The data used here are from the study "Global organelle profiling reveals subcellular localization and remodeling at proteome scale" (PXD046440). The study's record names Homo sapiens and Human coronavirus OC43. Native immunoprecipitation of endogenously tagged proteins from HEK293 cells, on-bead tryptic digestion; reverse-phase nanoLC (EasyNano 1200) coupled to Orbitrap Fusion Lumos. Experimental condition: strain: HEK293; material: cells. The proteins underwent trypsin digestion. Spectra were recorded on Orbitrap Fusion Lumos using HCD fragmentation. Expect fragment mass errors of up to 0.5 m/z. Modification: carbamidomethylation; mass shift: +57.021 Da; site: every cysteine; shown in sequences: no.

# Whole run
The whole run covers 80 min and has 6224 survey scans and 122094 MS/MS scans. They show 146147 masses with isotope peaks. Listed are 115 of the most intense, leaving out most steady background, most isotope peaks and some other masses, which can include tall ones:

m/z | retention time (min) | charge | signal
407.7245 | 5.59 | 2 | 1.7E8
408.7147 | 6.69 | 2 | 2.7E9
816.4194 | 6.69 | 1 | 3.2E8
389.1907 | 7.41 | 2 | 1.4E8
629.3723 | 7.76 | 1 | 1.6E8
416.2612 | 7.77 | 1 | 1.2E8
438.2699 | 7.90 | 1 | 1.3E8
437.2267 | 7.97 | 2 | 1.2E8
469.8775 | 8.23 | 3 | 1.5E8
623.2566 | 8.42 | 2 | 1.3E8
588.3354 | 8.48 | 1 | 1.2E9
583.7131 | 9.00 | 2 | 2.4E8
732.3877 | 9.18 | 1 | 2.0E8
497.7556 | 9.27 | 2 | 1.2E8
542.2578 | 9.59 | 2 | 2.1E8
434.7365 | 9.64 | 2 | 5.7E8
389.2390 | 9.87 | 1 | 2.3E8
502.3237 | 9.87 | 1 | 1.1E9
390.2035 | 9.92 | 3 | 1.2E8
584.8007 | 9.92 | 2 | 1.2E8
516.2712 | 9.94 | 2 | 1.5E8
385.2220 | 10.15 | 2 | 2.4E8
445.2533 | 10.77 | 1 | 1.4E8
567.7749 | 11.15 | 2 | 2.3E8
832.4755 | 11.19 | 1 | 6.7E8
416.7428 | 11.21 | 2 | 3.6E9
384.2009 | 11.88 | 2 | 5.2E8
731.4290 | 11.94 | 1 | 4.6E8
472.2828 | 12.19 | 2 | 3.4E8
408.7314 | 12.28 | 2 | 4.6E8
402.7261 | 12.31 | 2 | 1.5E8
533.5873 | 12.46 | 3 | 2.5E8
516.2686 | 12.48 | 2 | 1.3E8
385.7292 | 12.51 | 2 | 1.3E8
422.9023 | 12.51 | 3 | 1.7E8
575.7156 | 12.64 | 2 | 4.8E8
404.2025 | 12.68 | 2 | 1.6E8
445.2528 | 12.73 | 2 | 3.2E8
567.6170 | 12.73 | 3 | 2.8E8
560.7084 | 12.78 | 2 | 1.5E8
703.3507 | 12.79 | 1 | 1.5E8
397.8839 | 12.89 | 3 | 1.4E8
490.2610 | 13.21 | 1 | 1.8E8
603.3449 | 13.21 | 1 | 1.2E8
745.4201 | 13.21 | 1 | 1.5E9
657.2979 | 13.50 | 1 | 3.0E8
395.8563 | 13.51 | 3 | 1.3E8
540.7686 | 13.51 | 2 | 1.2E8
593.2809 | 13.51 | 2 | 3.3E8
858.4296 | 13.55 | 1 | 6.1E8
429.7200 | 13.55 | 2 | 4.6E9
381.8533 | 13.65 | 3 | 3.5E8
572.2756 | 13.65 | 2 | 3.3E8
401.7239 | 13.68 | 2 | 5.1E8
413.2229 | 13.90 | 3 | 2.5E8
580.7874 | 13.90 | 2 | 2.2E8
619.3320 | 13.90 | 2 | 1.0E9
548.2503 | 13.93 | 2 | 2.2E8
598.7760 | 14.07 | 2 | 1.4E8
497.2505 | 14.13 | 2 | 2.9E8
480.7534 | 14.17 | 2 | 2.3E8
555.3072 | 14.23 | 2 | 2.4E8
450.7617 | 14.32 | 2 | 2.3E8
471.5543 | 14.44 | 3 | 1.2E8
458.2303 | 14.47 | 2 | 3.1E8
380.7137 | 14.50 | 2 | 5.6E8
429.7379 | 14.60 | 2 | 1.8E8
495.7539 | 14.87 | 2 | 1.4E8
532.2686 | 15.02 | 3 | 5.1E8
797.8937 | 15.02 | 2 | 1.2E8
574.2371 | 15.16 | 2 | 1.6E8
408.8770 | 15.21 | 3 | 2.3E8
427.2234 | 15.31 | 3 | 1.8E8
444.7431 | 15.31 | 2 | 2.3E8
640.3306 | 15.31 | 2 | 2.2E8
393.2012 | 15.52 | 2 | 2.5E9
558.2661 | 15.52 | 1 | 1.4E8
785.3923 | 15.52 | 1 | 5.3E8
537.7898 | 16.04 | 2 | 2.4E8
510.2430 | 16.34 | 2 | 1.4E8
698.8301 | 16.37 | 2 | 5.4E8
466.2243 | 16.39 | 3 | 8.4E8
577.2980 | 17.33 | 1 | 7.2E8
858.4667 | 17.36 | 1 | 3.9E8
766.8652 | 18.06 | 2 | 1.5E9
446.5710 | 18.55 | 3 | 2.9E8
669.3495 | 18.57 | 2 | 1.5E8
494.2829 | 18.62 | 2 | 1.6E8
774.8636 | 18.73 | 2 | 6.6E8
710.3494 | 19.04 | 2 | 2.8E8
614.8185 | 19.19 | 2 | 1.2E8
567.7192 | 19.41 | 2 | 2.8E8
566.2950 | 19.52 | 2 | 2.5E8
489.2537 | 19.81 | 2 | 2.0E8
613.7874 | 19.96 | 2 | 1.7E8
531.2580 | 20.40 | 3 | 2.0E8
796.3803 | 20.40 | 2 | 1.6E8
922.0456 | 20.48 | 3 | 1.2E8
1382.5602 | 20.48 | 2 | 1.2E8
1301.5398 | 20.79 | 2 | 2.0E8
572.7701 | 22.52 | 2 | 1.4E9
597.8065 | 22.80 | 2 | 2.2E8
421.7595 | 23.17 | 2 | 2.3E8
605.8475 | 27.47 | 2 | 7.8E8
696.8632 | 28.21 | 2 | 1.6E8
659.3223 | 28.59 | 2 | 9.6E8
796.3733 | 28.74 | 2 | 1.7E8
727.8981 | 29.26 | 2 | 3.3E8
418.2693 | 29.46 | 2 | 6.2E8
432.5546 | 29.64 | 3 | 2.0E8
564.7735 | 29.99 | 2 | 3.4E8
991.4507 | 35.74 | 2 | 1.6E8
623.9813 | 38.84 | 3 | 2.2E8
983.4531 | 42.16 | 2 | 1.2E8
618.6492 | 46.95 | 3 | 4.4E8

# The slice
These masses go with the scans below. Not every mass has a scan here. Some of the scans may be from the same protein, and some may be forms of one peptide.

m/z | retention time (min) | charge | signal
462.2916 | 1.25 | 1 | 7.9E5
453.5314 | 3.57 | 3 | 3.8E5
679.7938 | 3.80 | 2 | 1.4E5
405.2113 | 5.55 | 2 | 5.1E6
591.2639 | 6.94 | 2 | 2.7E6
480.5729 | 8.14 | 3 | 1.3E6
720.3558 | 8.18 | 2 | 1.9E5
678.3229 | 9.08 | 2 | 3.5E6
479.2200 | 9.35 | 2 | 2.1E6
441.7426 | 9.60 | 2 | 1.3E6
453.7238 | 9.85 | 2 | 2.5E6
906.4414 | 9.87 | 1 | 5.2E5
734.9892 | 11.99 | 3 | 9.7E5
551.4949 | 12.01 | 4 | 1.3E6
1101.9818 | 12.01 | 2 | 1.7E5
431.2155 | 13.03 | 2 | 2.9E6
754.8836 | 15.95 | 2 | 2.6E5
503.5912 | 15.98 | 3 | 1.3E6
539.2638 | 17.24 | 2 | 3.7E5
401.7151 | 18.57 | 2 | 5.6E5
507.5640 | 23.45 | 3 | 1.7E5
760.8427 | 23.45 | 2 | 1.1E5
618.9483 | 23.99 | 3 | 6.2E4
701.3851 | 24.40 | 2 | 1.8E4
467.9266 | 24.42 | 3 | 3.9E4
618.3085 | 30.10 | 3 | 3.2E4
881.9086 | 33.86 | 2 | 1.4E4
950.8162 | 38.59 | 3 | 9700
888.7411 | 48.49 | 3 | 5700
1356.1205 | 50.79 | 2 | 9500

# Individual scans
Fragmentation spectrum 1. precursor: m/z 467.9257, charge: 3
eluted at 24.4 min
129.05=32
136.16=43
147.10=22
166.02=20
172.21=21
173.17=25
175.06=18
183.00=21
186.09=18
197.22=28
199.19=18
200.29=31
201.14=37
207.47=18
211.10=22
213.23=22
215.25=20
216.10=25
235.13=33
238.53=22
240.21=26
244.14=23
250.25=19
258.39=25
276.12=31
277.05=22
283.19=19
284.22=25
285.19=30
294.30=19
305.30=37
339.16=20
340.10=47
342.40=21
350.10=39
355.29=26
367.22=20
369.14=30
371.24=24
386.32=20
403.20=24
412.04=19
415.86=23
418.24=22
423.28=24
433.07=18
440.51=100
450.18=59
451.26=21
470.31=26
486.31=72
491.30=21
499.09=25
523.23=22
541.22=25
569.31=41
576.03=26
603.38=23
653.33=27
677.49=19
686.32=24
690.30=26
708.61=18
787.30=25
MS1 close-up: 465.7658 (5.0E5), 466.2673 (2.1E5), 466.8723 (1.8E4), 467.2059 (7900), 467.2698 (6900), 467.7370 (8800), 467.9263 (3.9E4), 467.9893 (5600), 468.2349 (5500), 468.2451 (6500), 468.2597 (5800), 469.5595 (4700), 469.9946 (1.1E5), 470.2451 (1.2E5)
Proposed peptide: KIEVVM[+15.9949]AEPLEK
Certainty: confident, 99%
Peak identities: 129.05 (y1-18); 147.10 (y1); 276.12 (y2); 285.19 (b5^2+); 371.24 (b3); 470.31 (b4); 486.31 (y4); 569.31 (b5); 686.32 (y6); 787.30 (b7)

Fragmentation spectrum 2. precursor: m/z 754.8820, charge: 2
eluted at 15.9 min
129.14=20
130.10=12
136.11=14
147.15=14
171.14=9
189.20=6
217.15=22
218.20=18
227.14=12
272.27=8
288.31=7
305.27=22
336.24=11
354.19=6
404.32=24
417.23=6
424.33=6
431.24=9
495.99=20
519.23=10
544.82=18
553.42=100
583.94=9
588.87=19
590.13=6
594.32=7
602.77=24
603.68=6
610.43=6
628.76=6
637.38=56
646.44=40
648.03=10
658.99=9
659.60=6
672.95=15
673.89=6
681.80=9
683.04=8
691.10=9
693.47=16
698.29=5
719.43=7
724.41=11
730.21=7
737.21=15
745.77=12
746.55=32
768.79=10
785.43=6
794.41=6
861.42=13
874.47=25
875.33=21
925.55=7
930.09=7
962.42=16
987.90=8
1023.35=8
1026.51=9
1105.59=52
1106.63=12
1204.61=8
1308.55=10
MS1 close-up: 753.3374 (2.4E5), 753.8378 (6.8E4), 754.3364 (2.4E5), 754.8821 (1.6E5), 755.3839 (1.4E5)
Proposed peptide: RGPLWNHEDVSAK
Certainty: confident, 99%
Peak identities: 129.14 (a1 or y1-18); 147.15 (y1); 218.20 (y2); 288.31 (y3-17); 305.27 (y3); 404.32 (y4); 424.33 (b4); 431.24 (b7^2+); 495.99 (b8^2+); 519.23 (y5); 553.42 (b9^2+); 610.43 (b5); 637.38 (b11-18^2+); 646.44 (b11^2+); 724.41 (b6); 745.77 (precursor-18^2+); 785.43 (y7); 861.42 (b7); 1105.59 (b9); 1106.63 (b9 iso1); 1204.61 (b10)

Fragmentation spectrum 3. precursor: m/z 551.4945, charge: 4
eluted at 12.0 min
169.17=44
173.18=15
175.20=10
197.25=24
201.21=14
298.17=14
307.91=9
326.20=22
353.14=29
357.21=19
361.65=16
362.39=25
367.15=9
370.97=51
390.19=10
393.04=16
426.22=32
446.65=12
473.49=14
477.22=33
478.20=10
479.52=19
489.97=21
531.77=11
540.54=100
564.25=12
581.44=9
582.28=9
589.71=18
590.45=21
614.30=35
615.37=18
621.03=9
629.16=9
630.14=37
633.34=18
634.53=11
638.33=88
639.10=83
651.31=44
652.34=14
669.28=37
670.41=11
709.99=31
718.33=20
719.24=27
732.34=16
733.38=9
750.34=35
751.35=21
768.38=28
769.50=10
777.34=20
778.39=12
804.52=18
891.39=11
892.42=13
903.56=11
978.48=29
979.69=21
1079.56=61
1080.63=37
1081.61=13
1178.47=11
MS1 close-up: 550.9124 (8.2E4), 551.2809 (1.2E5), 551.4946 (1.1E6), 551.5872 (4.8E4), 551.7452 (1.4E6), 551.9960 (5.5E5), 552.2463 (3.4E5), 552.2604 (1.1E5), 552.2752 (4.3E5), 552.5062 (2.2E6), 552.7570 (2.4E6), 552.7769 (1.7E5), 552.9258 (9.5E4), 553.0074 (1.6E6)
Proposed peptide: ESGHGNSVCPVTSNYHSSQR
Certainty: confident, 99%
Peak identities: 175.20 (y1); 307.91 (y5^2+); 390.19 (y3); 426.22 (y11^3+); 477.22 (y4); 478.20 (y4 iso1); 479.52 (y12^3+); 489.97 (y8^2+); 564.25 (b6-18); 589.71 (y10^2+); 614.30 (y5); 615.37 (y5 iso1); 638.33 (y11^2+); 651.31 (b7-18); 652.34 (b7-18 iso1); 669.28 (b7); 670.41 (b7 iso1); 718.33 (y12^2+); 750.34 (b8-18); 768.38 (b8); 769.50 (b8 iso1); 777.34 (y6); 778.39 (y6 iso1); 891.39 (y7); 978.48 (y8); 1079.56 (y9); 1080.63 (y9 iso1); 1178.47 (y10)

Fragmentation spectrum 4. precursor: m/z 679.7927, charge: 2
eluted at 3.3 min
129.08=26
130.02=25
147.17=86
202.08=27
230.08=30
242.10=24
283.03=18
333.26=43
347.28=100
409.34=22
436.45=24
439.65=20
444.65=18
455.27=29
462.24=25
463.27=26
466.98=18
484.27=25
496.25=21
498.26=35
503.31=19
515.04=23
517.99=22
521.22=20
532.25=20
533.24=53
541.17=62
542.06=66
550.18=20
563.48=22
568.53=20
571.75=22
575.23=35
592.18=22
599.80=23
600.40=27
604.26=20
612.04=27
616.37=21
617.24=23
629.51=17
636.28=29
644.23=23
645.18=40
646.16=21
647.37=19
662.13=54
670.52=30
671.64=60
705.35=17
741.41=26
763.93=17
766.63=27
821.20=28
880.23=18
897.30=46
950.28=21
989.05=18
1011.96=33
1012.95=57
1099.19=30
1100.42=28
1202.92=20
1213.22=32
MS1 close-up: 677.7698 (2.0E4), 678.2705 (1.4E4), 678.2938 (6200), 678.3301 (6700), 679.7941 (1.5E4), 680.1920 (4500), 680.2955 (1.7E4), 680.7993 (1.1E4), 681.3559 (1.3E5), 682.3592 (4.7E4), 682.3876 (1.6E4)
Proposed peptide: RHDEDEDDSLK
Certainty: confident, 99%
Peak identities: 129.08 (a1 or y1-18); 147.17 (y1); 242.10 (y2-18); 347.28 (y3); 409.34 (b3); 462.24 (y4); 521.22 (b4-17); 533.24 (y9^2+); 636.28 (b5-17); 670.52 (precursor-18^2+); 671.64 (precursor-17^2+); 821.20 (y7); 880.23 (b7-17); 897.30 (b7); 950.28 (y8); 1099.19 (b9)

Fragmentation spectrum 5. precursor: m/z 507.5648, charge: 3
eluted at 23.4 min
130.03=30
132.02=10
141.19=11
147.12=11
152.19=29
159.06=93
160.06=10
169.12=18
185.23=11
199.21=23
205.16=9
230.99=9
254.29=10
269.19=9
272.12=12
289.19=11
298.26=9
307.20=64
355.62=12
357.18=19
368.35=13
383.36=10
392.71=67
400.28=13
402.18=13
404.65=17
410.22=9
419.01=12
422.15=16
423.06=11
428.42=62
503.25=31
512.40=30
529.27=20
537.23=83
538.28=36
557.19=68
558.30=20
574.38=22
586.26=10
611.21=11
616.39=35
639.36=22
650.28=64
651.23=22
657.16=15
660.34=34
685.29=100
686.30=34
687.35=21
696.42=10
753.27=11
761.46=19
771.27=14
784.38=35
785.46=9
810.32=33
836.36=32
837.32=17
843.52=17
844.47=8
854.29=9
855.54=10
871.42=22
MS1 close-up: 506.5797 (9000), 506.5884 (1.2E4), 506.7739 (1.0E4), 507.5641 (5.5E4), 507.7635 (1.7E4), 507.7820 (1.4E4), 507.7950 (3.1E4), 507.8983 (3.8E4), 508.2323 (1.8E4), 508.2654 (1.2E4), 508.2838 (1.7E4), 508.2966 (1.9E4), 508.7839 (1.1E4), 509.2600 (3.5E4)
Proposed peptide: REAAEQWLDDCK
Certainty: confident, 99%
Peak identities: 147.12 (y1); 159.06 (imm(W)); 269.19 (y4^2+ or b2-17); 307.20 (y2); 357.18 (b3); 400.28 (a4); 419.01 (y6^2+); 422.15 (y3); 529.27 (a5); 537.23 (y4); 538.28 (y4 iso1); 557.19 (b5); 558.30 (b5 iso1); 650.28 (y5); 651.23 (y5 iso1); 685.29 (b6); 686.30 (b6 iso1); 836.36 (y6); 837.32 (y6 iso1); 871.42 (b7)

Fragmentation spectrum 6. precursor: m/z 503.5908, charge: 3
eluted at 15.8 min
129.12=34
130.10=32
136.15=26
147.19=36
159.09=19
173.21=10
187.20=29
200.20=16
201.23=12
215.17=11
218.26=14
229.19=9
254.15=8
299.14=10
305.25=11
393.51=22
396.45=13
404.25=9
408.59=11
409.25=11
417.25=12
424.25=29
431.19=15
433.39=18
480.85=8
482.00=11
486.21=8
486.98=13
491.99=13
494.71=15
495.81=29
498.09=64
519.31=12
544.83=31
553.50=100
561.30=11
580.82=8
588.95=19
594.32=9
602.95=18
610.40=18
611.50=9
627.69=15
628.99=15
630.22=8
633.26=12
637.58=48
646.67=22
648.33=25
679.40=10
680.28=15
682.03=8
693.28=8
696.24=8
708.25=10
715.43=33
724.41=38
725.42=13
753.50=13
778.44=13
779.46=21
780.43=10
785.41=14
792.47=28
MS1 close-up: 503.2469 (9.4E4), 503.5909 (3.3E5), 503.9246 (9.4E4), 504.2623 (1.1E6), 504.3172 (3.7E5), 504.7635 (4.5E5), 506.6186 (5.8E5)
The same neutral mass as scan 2, in a different charge state and at about the same time. Shared peaks include that scan's b8^2+, b9^2+, y1, y2, y3, y4, y5 and y7.
Proposed peptide: RGPLWNHEDVSAK
Certainty: confident, 99%
Peak identities: 129.12 (a1 or y1-18); 147.19 (y1); 159.09 (imm(W)); 200.20 (y2-18); 218.26 (y2); 305.25 (y3); 404.25 (y4); 424.25 (b4); 431.19 (b7^2+ or b11^3+); 495.81 (b8^2+); 519.31 (y5); 553.50 (b9^2+); 602.95 (b10^2+); 610.40 (b5); 611.50 (b5 iso1); 648.33 (y6 or y11^2+); 682.03 (b12^2+); 724.41 (b6); 725.42 (b6 iso1); 785.41 (y7)

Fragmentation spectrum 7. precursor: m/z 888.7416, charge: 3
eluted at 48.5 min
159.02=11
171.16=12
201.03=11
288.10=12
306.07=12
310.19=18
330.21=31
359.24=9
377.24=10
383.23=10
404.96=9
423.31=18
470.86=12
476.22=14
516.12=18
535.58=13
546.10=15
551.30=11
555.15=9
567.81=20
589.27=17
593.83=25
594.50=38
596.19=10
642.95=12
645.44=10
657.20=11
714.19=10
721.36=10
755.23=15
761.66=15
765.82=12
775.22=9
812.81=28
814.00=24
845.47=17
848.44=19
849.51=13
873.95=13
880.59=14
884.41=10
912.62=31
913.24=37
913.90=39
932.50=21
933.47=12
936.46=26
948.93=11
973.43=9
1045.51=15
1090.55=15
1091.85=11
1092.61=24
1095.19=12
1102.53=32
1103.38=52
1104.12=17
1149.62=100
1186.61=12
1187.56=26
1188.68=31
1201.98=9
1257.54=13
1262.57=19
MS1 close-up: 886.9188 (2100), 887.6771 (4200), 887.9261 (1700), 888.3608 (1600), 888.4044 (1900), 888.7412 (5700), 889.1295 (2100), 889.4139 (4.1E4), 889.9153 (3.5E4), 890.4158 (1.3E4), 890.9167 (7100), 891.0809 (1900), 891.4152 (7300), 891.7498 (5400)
Proposed peptide: AM[+15.9949]SAVLCCGPVADNVGLSSDGYLYK as its M+1 isotope
Certainty: probable, 85%
Could also be: AM[+15.9949]SAVLCCGPVADN[+0.9840]VGLSSDGYLYK, unlikely, 5%
The extra dalton could be deamidation or an isotope peak.
Peak identities (best match): 201.03 (b2-18); 288.10 (b3-18); 306.07 (b3); 310.19 (y2); 359.24 (b4-18); 377.24 (b4); 423.31 (y3); 476.22 (b5); 589.27 (b6); 721.36 (a7); 845.47 (y7); 932.50 (y8); 933.47 (y8 iso1); 1045.51 (y9); 1102.53 (y10)

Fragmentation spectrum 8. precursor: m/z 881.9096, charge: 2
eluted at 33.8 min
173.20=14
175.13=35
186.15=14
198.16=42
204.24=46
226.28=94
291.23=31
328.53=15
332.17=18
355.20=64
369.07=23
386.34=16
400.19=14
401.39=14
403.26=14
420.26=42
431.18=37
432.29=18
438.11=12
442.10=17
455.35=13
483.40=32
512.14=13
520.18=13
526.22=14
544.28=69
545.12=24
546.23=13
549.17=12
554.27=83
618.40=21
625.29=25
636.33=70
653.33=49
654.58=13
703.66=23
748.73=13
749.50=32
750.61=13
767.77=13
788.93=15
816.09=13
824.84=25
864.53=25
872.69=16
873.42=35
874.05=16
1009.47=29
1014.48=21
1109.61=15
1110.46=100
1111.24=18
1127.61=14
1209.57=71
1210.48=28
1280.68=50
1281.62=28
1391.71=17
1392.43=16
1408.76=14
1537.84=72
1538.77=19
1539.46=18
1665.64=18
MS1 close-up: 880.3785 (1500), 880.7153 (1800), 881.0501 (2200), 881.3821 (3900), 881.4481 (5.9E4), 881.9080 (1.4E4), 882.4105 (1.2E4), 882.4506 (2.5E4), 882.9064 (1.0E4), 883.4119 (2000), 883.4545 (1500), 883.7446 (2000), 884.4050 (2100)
Proposed peptide: PQEQAVTEMISEESGK
Certainty: confident, 99%
Peak identities: 186.15 (y2-18); 198.16 (a2); 204.24 (y2); 226.28 (b2); 291.23 (y3); 355.20 (b3); 403.26 (y4-17); 420.26 (y4); 455.35 (a4); 483.40 (b4); 526.22 (a5); 549.17 (y5); 554.27 (b5); 618.40 (y6-18); 625.29 (a6); 636.33 (y6); 653.33 (b6); 749.50 (y7); 750.61 (y7 iso1); 1009.47 (y9); 1014.48 (b9); 1109.61 (b10-18); 1110.46 (y10); 1127.61 (b10); 1209.57 (y11); 1210.48 (y11 iso1); 1280.68 (y12); 1281.62 (y12 iso1); 1391.71 (y13-17); 1408.76 (y13); 1537.84 (y14); 1538.77 (y14 iso1)

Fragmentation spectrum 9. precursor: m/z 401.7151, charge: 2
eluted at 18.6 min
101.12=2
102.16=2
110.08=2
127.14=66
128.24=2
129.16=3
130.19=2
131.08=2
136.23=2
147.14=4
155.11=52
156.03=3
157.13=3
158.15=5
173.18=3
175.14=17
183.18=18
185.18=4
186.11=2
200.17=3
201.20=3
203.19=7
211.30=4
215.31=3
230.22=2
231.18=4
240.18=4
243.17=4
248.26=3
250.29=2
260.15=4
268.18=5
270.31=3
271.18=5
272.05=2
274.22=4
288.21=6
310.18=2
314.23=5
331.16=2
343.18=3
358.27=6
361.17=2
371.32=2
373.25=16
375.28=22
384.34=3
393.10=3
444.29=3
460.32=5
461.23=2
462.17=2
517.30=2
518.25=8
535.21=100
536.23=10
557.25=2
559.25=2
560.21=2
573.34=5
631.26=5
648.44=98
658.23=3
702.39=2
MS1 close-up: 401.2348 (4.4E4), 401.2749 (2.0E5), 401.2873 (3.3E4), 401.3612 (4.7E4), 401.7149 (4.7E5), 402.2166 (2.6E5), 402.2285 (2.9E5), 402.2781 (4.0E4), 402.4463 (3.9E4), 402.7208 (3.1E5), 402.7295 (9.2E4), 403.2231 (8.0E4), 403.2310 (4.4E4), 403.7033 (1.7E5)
Proposed peptide: GPLCSLR
Certainty: confident, 99%
Peak identities: 127.14 (a2); 155.11 (b2); 157.13 (y1-18); 158.15 (y1-17); 175.14 (y1); 240.18 (a3); 268.18 (b3); 271.18 (y2-17); 288.21 (y2); 358.27 (y3-17); 373.25 (y6^2+); 375.28 (y3); 517.30 (y4-18); 518.25 (y4-17); 535.21 (y4); 536.23 (y4 iso1); 648.44 (y5)

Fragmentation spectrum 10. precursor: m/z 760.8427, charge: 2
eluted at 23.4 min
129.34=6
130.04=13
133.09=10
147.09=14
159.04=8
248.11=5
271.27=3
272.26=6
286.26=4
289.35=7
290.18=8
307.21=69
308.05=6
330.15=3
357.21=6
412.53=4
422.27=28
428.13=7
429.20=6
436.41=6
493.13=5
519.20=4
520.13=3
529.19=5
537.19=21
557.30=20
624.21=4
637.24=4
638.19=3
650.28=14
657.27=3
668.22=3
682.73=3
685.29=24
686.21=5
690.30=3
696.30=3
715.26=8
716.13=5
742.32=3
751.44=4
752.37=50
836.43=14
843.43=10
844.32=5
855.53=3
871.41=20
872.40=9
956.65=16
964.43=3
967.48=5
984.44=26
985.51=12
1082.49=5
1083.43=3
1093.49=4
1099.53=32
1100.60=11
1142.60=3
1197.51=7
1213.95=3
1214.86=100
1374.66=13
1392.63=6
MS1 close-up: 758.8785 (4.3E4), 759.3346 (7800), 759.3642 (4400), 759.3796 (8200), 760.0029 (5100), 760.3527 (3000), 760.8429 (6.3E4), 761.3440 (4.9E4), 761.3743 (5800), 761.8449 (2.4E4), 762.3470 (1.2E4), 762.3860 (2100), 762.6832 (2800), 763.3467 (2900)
The same neutral mass as scan 5, in a different charge state and at about the same time. Recurring here: that scan's b6, b7, y1, y2, y3, y4, y5 and y6.
Proposed peptide: REAAEQWLDDCK
Certainty: confident, 99%
Peak identities: 130.04 (y1-17); 147.09 (y1); 159.04 (imm(W)); 286.26 (b2); 290.18 (y2-17); 307.21 (y2); 357.21 (b3); 422.27 (y3); 428.13 (b4); 519.20 (y4-18); 529.19 (a5); 537.19 (y4); 557.30 (b5); 650.28 (y5); 668.22 (b6-17); 682.73 (y11^2+); 685.29 (b6); 686.21 (b6 iso1); 836.43 (y6); 843.43 (a7); 871.41 (b7); 872.40 (b7 iso1); 964.43 (y7); 967.48 (b8-17); 984.44 (b8); 985.51 (b8 iso1); 1082.49 (b9-17); 1083.43 (b9-17 iso1); 1093.49 (y8); 1099.53 (b9); 1100.60 (b9 iso1); 1197.51 (b10-17); 1374.66 (b11)

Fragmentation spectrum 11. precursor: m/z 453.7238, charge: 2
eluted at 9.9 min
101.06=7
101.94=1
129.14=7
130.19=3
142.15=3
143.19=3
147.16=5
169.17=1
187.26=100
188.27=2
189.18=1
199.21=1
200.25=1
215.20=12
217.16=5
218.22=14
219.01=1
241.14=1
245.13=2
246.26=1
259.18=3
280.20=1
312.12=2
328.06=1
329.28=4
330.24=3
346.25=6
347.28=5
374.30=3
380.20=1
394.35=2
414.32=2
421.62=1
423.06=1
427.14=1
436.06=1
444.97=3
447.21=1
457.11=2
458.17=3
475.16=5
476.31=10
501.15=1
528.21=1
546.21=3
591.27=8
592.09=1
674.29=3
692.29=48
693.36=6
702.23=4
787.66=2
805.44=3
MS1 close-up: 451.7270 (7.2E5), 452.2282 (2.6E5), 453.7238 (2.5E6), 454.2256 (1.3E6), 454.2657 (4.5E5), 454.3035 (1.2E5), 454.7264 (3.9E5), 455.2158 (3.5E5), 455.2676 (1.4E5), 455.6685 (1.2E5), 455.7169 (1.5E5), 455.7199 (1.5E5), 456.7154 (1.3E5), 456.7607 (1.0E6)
Proposed peptide: TLTDEEAK
Certainty: confident, 99%
Peak identities: 129.14 (y1-18); 147.16 (y1); 187.26 (a2); 215.20 (b2); 218.22 (y2); 329.28 (y3-18); 347.28 (y3); 444.97 (precursor-18^2+); 476.31 (y4); 591.27 (y5); 592.09 (y5 iso1); 674.29 (y6-18); 692.29 (y6); 693.36 (y6 iso1); 805.44 (y7)

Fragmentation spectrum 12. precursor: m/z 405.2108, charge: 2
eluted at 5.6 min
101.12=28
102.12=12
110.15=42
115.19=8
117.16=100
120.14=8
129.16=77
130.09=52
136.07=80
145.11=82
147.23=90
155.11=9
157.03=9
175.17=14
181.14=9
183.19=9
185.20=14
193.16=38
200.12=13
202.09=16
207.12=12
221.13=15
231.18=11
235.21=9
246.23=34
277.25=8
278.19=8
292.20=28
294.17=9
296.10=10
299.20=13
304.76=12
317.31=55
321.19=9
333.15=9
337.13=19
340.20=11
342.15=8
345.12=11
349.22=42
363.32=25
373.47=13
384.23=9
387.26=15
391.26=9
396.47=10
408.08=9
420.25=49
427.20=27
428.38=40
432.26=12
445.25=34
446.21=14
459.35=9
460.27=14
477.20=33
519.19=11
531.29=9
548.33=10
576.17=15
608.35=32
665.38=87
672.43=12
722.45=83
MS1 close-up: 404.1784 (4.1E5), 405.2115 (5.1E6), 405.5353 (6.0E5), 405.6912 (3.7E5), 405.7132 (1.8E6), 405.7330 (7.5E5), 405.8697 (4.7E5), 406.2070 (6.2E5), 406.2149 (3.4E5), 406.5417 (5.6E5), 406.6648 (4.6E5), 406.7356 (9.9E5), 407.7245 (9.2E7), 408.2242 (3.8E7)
Proposed peptide: SGGYQAVK
Certainty: confident, 99%
Peak identities: 117.16 (a2); 129.16 (y1-18); 136.07 (imm(Y)); 145.11 (b2); 147.23 (y1); 202.09 (b3); 246.23 (y2); 304.76 (y5^2+); 317.31 (y3); 396.47 (precursor-18^2+); 445.25 (y4); 446.21 (y4 iso1); 608.35 (y5); 665.38 (y6); 722.45 (y7)

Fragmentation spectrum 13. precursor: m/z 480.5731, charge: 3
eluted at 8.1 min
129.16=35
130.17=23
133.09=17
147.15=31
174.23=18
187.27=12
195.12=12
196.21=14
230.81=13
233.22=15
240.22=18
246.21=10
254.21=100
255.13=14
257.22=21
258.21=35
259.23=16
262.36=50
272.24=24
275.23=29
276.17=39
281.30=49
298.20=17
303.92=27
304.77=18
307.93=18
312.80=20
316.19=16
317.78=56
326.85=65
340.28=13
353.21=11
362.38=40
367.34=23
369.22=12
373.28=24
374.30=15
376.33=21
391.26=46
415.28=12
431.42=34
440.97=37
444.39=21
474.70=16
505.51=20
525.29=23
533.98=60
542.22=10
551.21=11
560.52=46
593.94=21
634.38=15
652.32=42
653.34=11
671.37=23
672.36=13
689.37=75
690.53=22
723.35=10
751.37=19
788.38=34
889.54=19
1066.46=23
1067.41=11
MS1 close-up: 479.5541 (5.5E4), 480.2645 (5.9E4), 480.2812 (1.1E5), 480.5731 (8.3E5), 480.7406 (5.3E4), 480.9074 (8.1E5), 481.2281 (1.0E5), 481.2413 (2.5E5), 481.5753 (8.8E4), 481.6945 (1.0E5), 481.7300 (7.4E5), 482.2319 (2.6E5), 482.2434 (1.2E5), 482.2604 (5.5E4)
Proposed peptide: RPHCTVEEGVQK
Certainty: confident, 99%
Peak identities: 129.16 (a1 or y1-18); 147.15 (y1); 196.21 (b3^2+); 254.21 (b2); 257.22 (y2-18); 258.21 (y2-17); 275.23 (y2); 276.17 (b4^2+); 326.85 (b5^2+); 367.34 (b6-18^2+); 373.28 (b3-18); 374.30 (y3); 376.33 (b6^2+); 391.26 (b3); 431.42 (y4); 440.97 (b7^2+); 474.70 (precursor-18^3+); 505.51 (b8^2+); 533.98 (b9^2+); 551.21 (b4); 560.52 (y5); 593.94 (y10^2+); 652.32 (b5); 653.34 (b5 iso1); 671.37 (y6-18); 672.36 (y6-18 iso1); 689.37 (y6); 690.53 (y6 iso1); 751.37 (b6); 788.38 (y7); 889.54 (y8); 1066.46 (b9); 1067.41 (b9 iso1)

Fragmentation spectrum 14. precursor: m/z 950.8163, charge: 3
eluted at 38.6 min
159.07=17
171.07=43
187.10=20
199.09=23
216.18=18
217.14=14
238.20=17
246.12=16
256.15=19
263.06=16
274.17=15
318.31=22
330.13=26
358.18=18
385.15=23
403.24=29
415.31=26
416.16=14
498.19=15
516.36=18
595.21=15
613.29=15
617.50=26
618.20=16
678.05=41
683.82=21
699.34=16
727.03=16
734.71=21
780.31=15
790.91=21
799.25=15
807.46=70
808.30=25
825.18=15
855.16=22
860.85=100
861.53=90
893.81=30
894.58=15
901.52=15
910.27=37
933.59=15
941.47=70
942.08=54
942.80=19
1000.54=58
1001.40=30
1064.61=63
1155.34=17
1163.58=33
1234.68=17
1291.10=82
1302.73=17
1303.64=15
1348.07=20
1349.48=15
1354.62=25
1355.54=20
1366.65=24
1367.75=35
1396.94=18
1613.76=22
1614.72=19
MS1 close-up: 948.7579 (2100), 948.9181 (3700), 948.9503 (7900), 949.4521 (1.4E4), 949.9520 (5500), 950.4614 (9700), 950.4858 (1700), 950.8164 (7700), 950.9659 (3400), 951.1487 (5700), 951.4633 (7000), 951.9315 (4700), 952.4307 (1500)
Proposed peptide: VAVPTGPTPLDSTPPGGAPHPLTGQEEAR as its M+1 isotope
Certainty: possible, 60%
Could also be: none of these, possible, 40%
Peak identities: 171.07 (b2); 246.12 (y2); 358.18 (y3-17); 807.46 (y16^2+); 860.85 (y26^3+); 893.81 (y27^3+); 901.52 (y18^2+); 933.59 (b10); 1000.54 (y9); 1001.40 (y9 iso1); 1163.58 (y23^2+); 1234.68 (y11); 1291.10 (y26^2+); 1302.73 (b27^2+); 1366.65 (y28-18^2+); 1613.76 (y16); 1614.72 (y16 iso1)

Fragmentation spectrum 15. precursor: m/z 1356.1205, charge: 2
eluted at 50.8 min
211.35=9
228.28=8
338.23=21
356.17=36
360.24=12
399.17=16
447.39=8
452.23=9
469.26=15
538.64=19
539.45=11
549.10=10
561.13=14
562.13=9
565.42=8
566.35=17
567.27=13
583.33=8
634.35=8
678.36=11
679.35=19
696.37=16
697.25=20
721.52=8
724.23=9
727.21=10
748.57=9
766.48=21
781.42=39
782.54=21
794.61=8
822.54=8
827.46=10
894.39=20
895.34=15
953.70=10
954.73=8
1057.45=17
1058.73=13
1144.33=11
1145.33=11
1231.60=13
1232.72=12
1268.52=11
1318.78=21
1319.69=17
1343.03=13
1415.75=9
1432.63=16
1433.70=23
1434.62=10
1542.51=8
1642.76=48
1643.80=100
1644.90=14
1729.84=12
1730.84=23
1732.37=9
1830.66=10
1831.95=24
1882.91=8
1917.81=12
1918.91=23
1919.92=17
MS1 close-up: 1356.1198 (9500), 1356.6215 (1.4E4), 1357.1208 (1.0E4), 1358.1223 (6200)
Proposed peptide: S[+79.9663]TGQLNLSTSPINSSSYLGYNSNAR
Certainty: likely, 65%
Could also be: ST[+79.9663]GQLNLSTSPINSSSYLGYNSNAR, unlikely, 30%
Too few site-determining ions to place the modification firmly.
Peak identities (best match): 356.17 (b4-98); 360.24 (y3); 447.39 (y4); 469.26 (b5-98); 549.10 (b5-18); 561.13 (y5); 583.33 (b6-98); 696.37 (b7-98); 724.23 (y6); 781.42 (y7); 782.54 (y7 iso1); 894.39 (y8); 1057.45 (y9); 1231.60 (y11); 1232.72 (y11 iso1); 1432.63 (y13); 1642.76 (y15); 1729.84 (y16); 1917.81 (y18)

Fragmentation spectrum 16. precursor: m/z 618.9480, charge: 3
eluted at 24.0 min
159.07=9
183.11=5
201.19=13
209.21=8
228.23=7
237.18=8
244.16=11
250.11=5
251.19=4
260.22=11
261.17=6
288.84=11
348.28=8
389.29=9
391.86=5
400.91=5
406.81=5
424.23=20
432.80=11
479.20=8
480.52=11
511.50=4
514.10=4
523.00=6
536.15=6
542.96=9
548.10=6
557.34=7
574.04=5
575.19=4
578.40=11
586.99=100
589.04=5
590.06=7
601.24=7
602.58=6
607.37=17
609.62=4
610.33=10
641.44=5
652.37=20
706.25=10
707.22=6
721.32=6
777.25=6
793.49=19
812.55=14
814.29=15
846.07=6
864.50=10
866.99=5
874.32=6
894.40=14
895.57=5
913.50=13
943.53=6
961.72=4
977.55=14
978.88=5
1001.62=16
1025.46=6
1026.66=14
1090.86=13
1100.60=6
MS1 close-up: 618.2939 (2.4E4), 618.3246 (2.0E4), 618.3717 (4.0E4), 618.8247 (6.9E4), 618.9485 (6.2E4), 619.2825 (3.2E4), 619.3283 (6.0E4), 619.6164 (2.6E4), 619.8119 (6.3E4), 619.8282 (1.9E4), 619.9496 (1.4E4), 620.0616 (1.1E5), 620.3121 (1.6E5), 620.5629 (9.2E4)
Proposed peptide: EVGRPMCMTSVQMSNK
Certainty: confident, 99%
Peak identities: 201.19 (a2); 244.16 (y2-17); 348.28 (y3); 424.23 (b4-18); 479.20 (y4); 542.96 (y14^3+); 607.37 (y5); 652.37 (b6-18); 706.25 (y6); 707.22 (y6 iso1); 793.49 (y7); 814.29 (y14^2+); 894.40 (y8); 895.57 (y8 iso1); 1025.46 (y9)

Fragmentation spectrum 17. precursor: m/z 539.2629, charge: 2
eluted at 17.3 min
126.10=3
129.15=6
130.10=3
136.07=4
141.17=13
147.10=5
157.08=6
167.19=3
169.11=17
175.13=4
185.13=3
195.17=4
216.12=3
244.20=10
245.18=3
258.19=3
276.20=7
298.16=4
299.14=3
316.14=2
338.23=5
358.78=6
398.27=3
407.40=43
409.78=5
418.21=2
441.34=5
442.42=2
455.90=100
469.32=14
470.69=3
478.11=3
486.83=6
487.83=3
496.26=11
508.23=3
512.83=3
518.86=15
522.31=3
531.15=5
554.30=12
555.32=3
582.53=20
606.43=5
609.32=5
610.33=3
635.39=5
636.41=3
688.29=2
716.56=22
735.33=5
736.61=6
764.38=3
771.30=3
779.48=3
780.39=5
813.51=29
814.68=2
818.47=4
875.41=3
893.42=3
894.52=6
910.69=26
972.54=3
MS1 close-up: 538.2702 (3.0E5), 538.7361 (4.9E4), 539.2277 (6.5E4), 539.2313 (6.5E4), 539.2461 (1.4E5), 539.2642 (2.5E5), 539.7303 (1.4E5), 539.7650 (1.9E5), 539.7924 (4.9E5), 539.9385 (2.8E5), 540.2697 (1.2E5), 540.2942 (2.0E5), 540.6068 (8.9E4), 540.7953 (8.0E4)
Proposed peptide: SPNGISDYPK
Certainty: confident, 99%
Peak identities: 129.15 (y1-18); 136.07 (imm(Y)); 147.10 (y1); 157.08 (a2); 167.19 (b2-18); 185.13 (b2); 244.20 (y2); 338.23 (b4-18); 407.40 (y3); 469.32 (b5); 522.31 (y4); 609.32 (y5); 779.48 (y7); 875.41 (y8-18); 893.42 (y8); 972.54 (y9-18)

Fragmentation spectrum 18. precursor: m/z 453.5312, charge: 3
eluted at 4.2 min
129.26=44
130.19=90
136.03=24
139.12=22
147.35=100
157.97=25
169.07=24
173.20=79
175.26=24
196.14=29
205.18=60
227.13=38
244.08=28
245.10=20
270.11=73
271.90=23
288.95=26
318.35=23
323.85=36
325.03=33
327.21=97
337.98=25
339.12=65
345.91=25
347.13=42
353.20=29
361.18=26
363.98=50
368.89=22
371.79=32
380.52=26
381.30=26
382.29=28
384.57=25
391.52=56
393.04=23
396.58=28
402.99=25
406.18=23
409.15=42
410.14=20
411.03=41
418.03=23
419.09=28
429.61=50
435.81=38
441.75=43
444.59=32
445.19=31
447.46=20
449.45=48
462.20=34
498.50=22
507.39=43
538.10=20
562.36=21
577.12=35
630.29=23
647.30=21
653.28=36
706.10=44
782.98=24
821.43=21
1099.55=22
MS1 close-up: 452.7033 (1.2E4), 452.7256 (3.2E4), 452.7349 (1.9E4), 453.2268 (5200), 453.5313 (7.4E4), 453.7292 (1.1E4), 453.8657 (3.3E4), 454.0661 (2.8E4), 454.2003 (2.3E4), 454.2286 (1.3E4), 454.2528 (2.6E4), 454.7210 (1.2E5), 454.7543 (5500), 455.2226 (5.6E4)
Same neutral mass as scan 4, in a different charge state. Shared peaks include scan 4's b3, y3, y4 and y7.
Proposed peptide: RHDEDEDDSLK
Certainty: confident, 99%
Peak identities: 147.35 (y1 or b2^2+); 205.18 (b3^2+); 288.95 (y5^2+); 327.21 (b5^2+); 347.13 (y3); 381.30 (a3); 391.52 (b6^2+); 409.15 (b3); 411.03 (y7^2+); 447.46 (precursor-18^3+); 449.45 (b7^2+); 462.20 (y4); 538.10 (b4); 577.12 (y5); 653.28 (b5); 706.10 (y6); 821.43 (y7)

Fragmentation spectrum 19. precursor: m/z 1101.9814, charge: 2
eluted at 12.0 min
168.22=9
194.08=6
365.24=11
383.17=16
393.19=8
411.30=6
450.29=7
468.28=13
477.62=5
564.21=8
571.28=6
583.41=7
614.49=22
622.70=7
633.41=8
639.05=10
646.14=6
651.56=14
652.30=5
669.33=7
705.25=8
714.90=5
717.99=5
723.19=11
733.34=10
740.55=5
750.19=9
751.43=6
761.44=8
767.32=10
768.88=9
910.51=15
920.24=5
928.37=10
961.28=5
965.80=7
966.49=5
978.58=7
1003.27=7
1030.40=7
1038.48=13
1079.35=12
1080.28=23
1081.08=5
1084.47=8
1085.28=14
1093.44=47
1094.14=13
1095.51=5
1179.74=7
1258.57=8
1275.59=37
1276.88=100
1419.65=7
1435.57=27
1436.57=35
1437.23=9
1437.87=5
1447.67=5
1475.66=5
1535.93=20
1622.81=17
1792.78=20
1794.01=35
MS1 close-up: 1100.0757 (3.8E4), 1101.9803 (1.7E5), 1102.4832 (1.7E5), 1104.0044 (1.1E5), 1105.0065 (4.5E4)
The same neutral mass as scan 3, at another charge and at about the same time. Recurring here: that scan's b7, y5, y8 and y9.
Proposed peptide: ESGHGNSVCPVTSNYHSSQR
Certainty: confident, 99%
Peak identities: 383.17 (a4); 393.19 (b4-18); 411.30 (b4); 450.29 (b5-18); 468.28 (b5); 564.21 (b6-18); 614.49 (y5); 652.30 (b7-17); 669.33 (b7); 750.19 (b8-18); 910.51 (b9-18); 928.37 (b9); 961.28 (y8-17); 978.58 (y8); 1079.35 (y9); 1093.44 (precursor-18^2+); 1258.57 (y11-17); 1275.59 (y11); 1435.57 (y12); 1792.78 (y16)

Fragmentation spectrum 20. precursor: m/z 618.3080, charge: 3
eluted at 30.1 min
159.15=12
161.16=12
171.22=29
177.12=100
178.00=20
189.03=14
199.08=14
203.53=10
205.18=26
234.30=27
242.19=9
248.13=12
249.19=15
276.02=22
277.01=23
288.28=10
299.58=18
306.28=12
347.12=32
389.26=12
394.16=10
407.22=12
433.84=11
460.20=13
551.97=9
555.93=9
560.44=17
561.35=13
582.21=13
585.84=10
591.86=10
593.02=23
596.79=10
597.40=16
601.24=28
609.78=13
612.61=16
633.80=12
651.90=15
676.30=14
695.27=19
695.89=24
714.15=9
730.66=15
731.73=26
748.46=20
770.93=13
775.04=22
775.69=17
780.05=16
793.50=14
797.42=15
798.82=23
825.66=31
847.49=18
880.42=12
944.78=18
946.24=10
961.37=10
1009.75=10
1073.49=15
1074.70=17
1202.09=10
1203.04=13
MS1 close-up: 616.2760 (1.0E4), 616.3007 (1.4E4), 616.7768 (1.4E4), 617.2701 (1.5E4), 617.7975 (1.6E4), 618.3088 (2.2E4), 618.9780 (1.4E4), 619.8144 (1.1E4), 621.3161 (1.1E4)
Proposed peptide: GFTSASTQEM[+15.9949]TVHLLSK
Certainty: confident, 99%
Peak identities: 177.12 (a2); 205.18 (b2); 234.30 (y2); 288.28 (b3-18); 306.28 (b3); 347.12 (y3); 460.20 (y4); 597.40 (y5); 601.24 (y10^2+); 612.61 (precursor-18^3+); 651.90 (y11^2+); 797.42 (y7); 944.78 (y8); 1073.49 (y9)

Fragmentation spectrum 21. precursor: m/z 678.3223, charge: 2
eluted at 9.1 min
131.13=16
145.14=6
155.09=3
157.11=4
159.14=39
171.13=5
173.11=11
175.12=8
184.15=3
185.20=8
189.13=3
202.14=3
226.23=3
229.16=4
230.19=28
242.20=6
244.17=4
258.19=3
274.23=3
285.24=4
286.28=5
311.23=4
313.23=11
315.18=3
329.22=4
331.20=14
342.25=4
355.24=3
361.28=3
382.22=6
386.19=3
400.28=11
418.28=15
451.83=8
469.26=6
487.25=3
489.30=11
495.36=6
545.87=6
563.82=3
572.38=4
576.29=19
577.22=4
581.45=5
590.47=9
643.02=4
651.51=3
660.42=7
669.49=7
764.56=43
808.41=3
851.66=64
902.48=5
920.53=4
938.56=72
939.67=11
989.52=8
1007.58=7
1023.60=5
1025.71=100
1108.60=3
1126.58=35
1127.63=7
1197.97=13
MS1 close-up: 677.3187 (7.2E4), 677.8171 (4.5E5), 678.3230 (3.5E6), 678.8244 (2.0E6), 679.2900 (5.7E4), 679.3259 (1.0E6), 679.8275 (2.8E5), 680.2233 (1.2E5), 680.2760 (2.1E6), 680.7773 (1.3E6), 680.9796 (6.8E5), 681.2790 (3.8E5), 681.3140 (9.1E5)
Proposed peptide: SAATSSSSTSAGSVR
Certainty: confident, 99%
Peak identities: 131.13 (a2); 157.11 (y1-18); 159.14 (b2); 175.12 (y1); 202.14 (a3); 230.19 (b3); 274.23 (y2); 313.23 (b4-18); 331.20 (b4); 361.28 (y3); 400.28 (b5-18 or y4-18); 418.28 (b5 or y4); 487.25 (b6-18); 489.30 (y5); 563.82 (y12^2+); 576.29 (y6); 577.22 (y6 iso1); 590.47 (y13-18^2+); 660.42 (y7-17); 669.49 (precursor-18^2+); 764.56 (y8); 851.66 (y9); 938.56 (y10); 939.67 (y10 iso1); 1007.58 (y11-18); 1025.71 (y11); 1108.60 (y12-18); 1126.58 (y12); 1127.63 (y12 iso1)

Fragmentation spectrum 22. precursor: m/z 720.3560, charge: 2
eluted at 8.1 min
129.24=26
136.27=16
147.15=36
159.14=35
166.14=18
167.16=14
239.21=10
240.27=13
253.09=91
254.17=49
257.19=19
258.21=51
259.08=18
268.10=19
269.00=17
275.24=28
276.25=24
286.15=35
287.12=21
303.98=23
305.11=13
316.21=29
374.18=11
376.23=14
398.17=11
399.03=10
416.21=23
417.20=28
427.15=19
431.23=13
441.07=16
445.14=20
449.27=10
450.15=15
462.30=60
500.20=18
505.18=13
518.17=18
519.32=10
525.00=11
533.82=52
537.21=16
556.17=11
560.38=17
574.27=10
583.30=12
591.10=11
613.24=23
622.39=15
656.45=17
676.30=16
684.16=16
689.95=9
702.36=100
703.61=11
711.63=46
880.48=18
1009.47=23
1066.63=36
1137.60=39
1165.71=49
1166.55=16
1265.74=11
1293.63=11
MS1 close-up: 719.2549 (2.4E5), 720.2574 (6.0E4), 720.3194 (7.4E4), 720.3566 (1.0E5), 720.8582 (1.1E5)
The same neutral mass as scan 13, in a different charge state and at about the same time. The peaks in common include that scan's b6^2+, b9, b9^2+, y1, y2, y4 and y5.
Proposed peptide: RPHCTVEEGVQK
Certainty: confident, 99%
Peak identities: 129.24 (a1 or y1-18); 147.15 (y1); 257.19 (y2-18); 258.21 (y2-17); 275.24 (y2); 374.18 (b3-17 or y3); 376.23 (b6^2+); 431.23 (y4); 533.82 (b9^2+); 560.38 (y5); 583.30 (b10^2+); 711.63 (precursor-18^2+); 880.48 (b7); 1009.47 (b8); 1066.63 (b9); 1165.71 (b10); 1166.55 (b10 iso1); 1293.63 (b11)

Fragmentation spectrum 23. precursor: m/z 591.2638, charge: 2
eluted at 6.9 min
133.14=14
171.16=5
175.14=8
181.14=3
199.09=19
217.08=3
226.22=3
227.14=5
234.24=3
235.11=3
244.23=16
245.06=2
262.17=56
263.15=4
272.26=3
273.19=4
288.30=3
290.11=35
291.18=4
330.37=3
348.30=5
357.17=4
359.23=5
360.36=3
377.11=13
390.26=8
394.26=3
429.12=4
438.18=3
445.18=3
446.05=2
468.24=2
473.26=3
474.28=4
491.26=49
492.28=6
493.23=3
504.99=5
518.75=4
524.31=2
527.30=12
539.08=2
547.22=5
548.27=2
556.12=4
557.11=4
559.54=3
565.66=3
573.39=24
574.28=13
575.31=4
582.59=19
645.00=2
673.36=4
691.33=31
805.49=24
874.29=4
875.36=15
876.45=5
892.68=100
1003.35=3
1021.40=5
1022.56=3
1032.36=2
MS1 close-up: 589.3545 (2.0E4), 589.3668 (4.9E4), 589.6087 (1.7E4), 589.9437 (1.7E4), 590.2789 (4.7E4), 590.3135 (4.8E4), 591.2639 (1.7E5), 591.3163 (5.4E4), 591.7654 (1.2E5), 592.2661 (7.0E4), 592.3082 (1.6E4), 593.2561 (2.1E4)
Proposed peptide: CESNTVTQSR
Certainty: confident, 99%
Peak identities: 133.14 (a1); 175.14 (y1); 244.23 (y2-18); 262.17 (y2); 290.11 (b2); 359.23 (b3-18); 377.11 (b3); 390.26 (y3); 491.26 (y4); 492.28 (y4 iso1); 573.39 (y5-17); 582.59 (precursor-18^2+); 691.33 (y6 or b6); 805.49 (y7); 875.36 (y8-17); 876.45 (y8-17 iso1); 892.68 (y8)

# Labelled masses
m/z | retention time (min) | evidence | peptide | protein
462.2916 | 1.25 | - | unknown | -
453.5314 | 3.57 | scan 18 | RHDEDEDDSLK | FRYL
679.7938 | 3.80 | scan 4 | RHDEDEDDSLK | FRYL
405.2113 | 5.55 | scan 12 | SGGYQAVK | SENP2
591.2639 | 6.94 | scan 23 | CESNTVTQSR | FRYL
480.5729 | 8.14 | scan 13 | RPHCTVEEGVQK | SENP2
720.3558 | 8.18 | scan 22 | RPHCTVEEGVQK | SENP2
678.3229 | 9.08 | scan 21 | SAATSSSSTSAGSVR | FRYL
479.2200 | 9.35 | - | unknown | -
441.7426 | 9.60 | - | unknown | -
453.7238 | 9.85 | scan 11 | TLTDEEAK | FRYL
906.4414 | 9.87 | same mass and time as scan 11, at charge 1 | TLTDEEAK | FRYL
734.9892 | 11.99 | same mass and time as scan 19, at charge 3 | ESGHGNSVCPVTSNYHSSQR | SENP2
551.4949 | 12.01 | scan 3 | ESGHGNSVCPVTSNYHSSQR | SENP2
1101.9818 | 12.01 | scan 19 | ESGHGNSVCPVTSNYHSSQR | SENP2
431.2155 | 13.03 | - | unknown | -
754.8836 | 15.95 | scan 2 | RGPLWNHEDVSAK | FRYL
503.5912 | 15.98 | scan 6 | RGPLWNHEDVSAK | FRYL
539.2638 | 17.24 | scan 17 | SPNGISDYPK | SENP2
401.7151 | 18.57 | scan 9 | GPLCSLR | SENP2
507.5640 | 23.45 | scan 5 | REAAEQWLDDCK | FRYL
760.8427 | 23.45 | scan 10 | REAAEQWLDDCK | FRYL
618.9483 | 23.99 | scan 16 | EVGRPMCMTSVQMSNK | FRYL
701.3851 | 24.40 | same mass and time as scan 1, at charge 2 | KIEVVM[+15.9949]AEPLEK | FRYL
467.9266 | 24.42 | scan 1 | KIEVVM[+15.9949]AEPLEK | FRYL
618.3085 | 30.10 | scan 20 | GFTSASTQEM[+15.9949]TVHLLSK | FRYL
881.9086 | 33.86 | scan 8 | PQEQAVTEMISEESGK | SENP2
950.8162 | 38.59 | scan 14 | VAVPTGPTPLDSTPPGGAPHPLTGQEEAR as its M+1 isotope (uncertain) | USP19, if the peptide is right
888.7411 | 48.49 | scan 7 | AM[+15.9949]SAVLCCGPVADNVGLSSDGYLYK as its M+1 isotope | FRYL
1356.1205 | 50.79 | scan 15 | S[+79.9663]TGQLNLSTSPINSSSYLGYNSNAR (site uncertain) | FRYL

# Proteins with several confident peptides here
- Scans 1, 2, 4, 5, 6, 7, 10, 11, 15, 16, 18, 20, 21 and 23: 11 peptides of Protein furry homolog-like (FRYL, O94915). These scans cover residues 31-42, 372-381, 493-500, 525-540, 873-887, 1111-1135, 1329-1339, 1762-1774, 1914-1938, 2066-2082 and 2793-2804 of its 3013 residues.
- Scans 3, 8, 9, 12, 13, 17, 19 and 22: 6 peptides of Sentrin-specific protease 2 (SENP2, Q9HC62). These scans cover residues 123-132, 180-195, 199-210, 225-244, 280-286 and 448-455 of its 589 residues.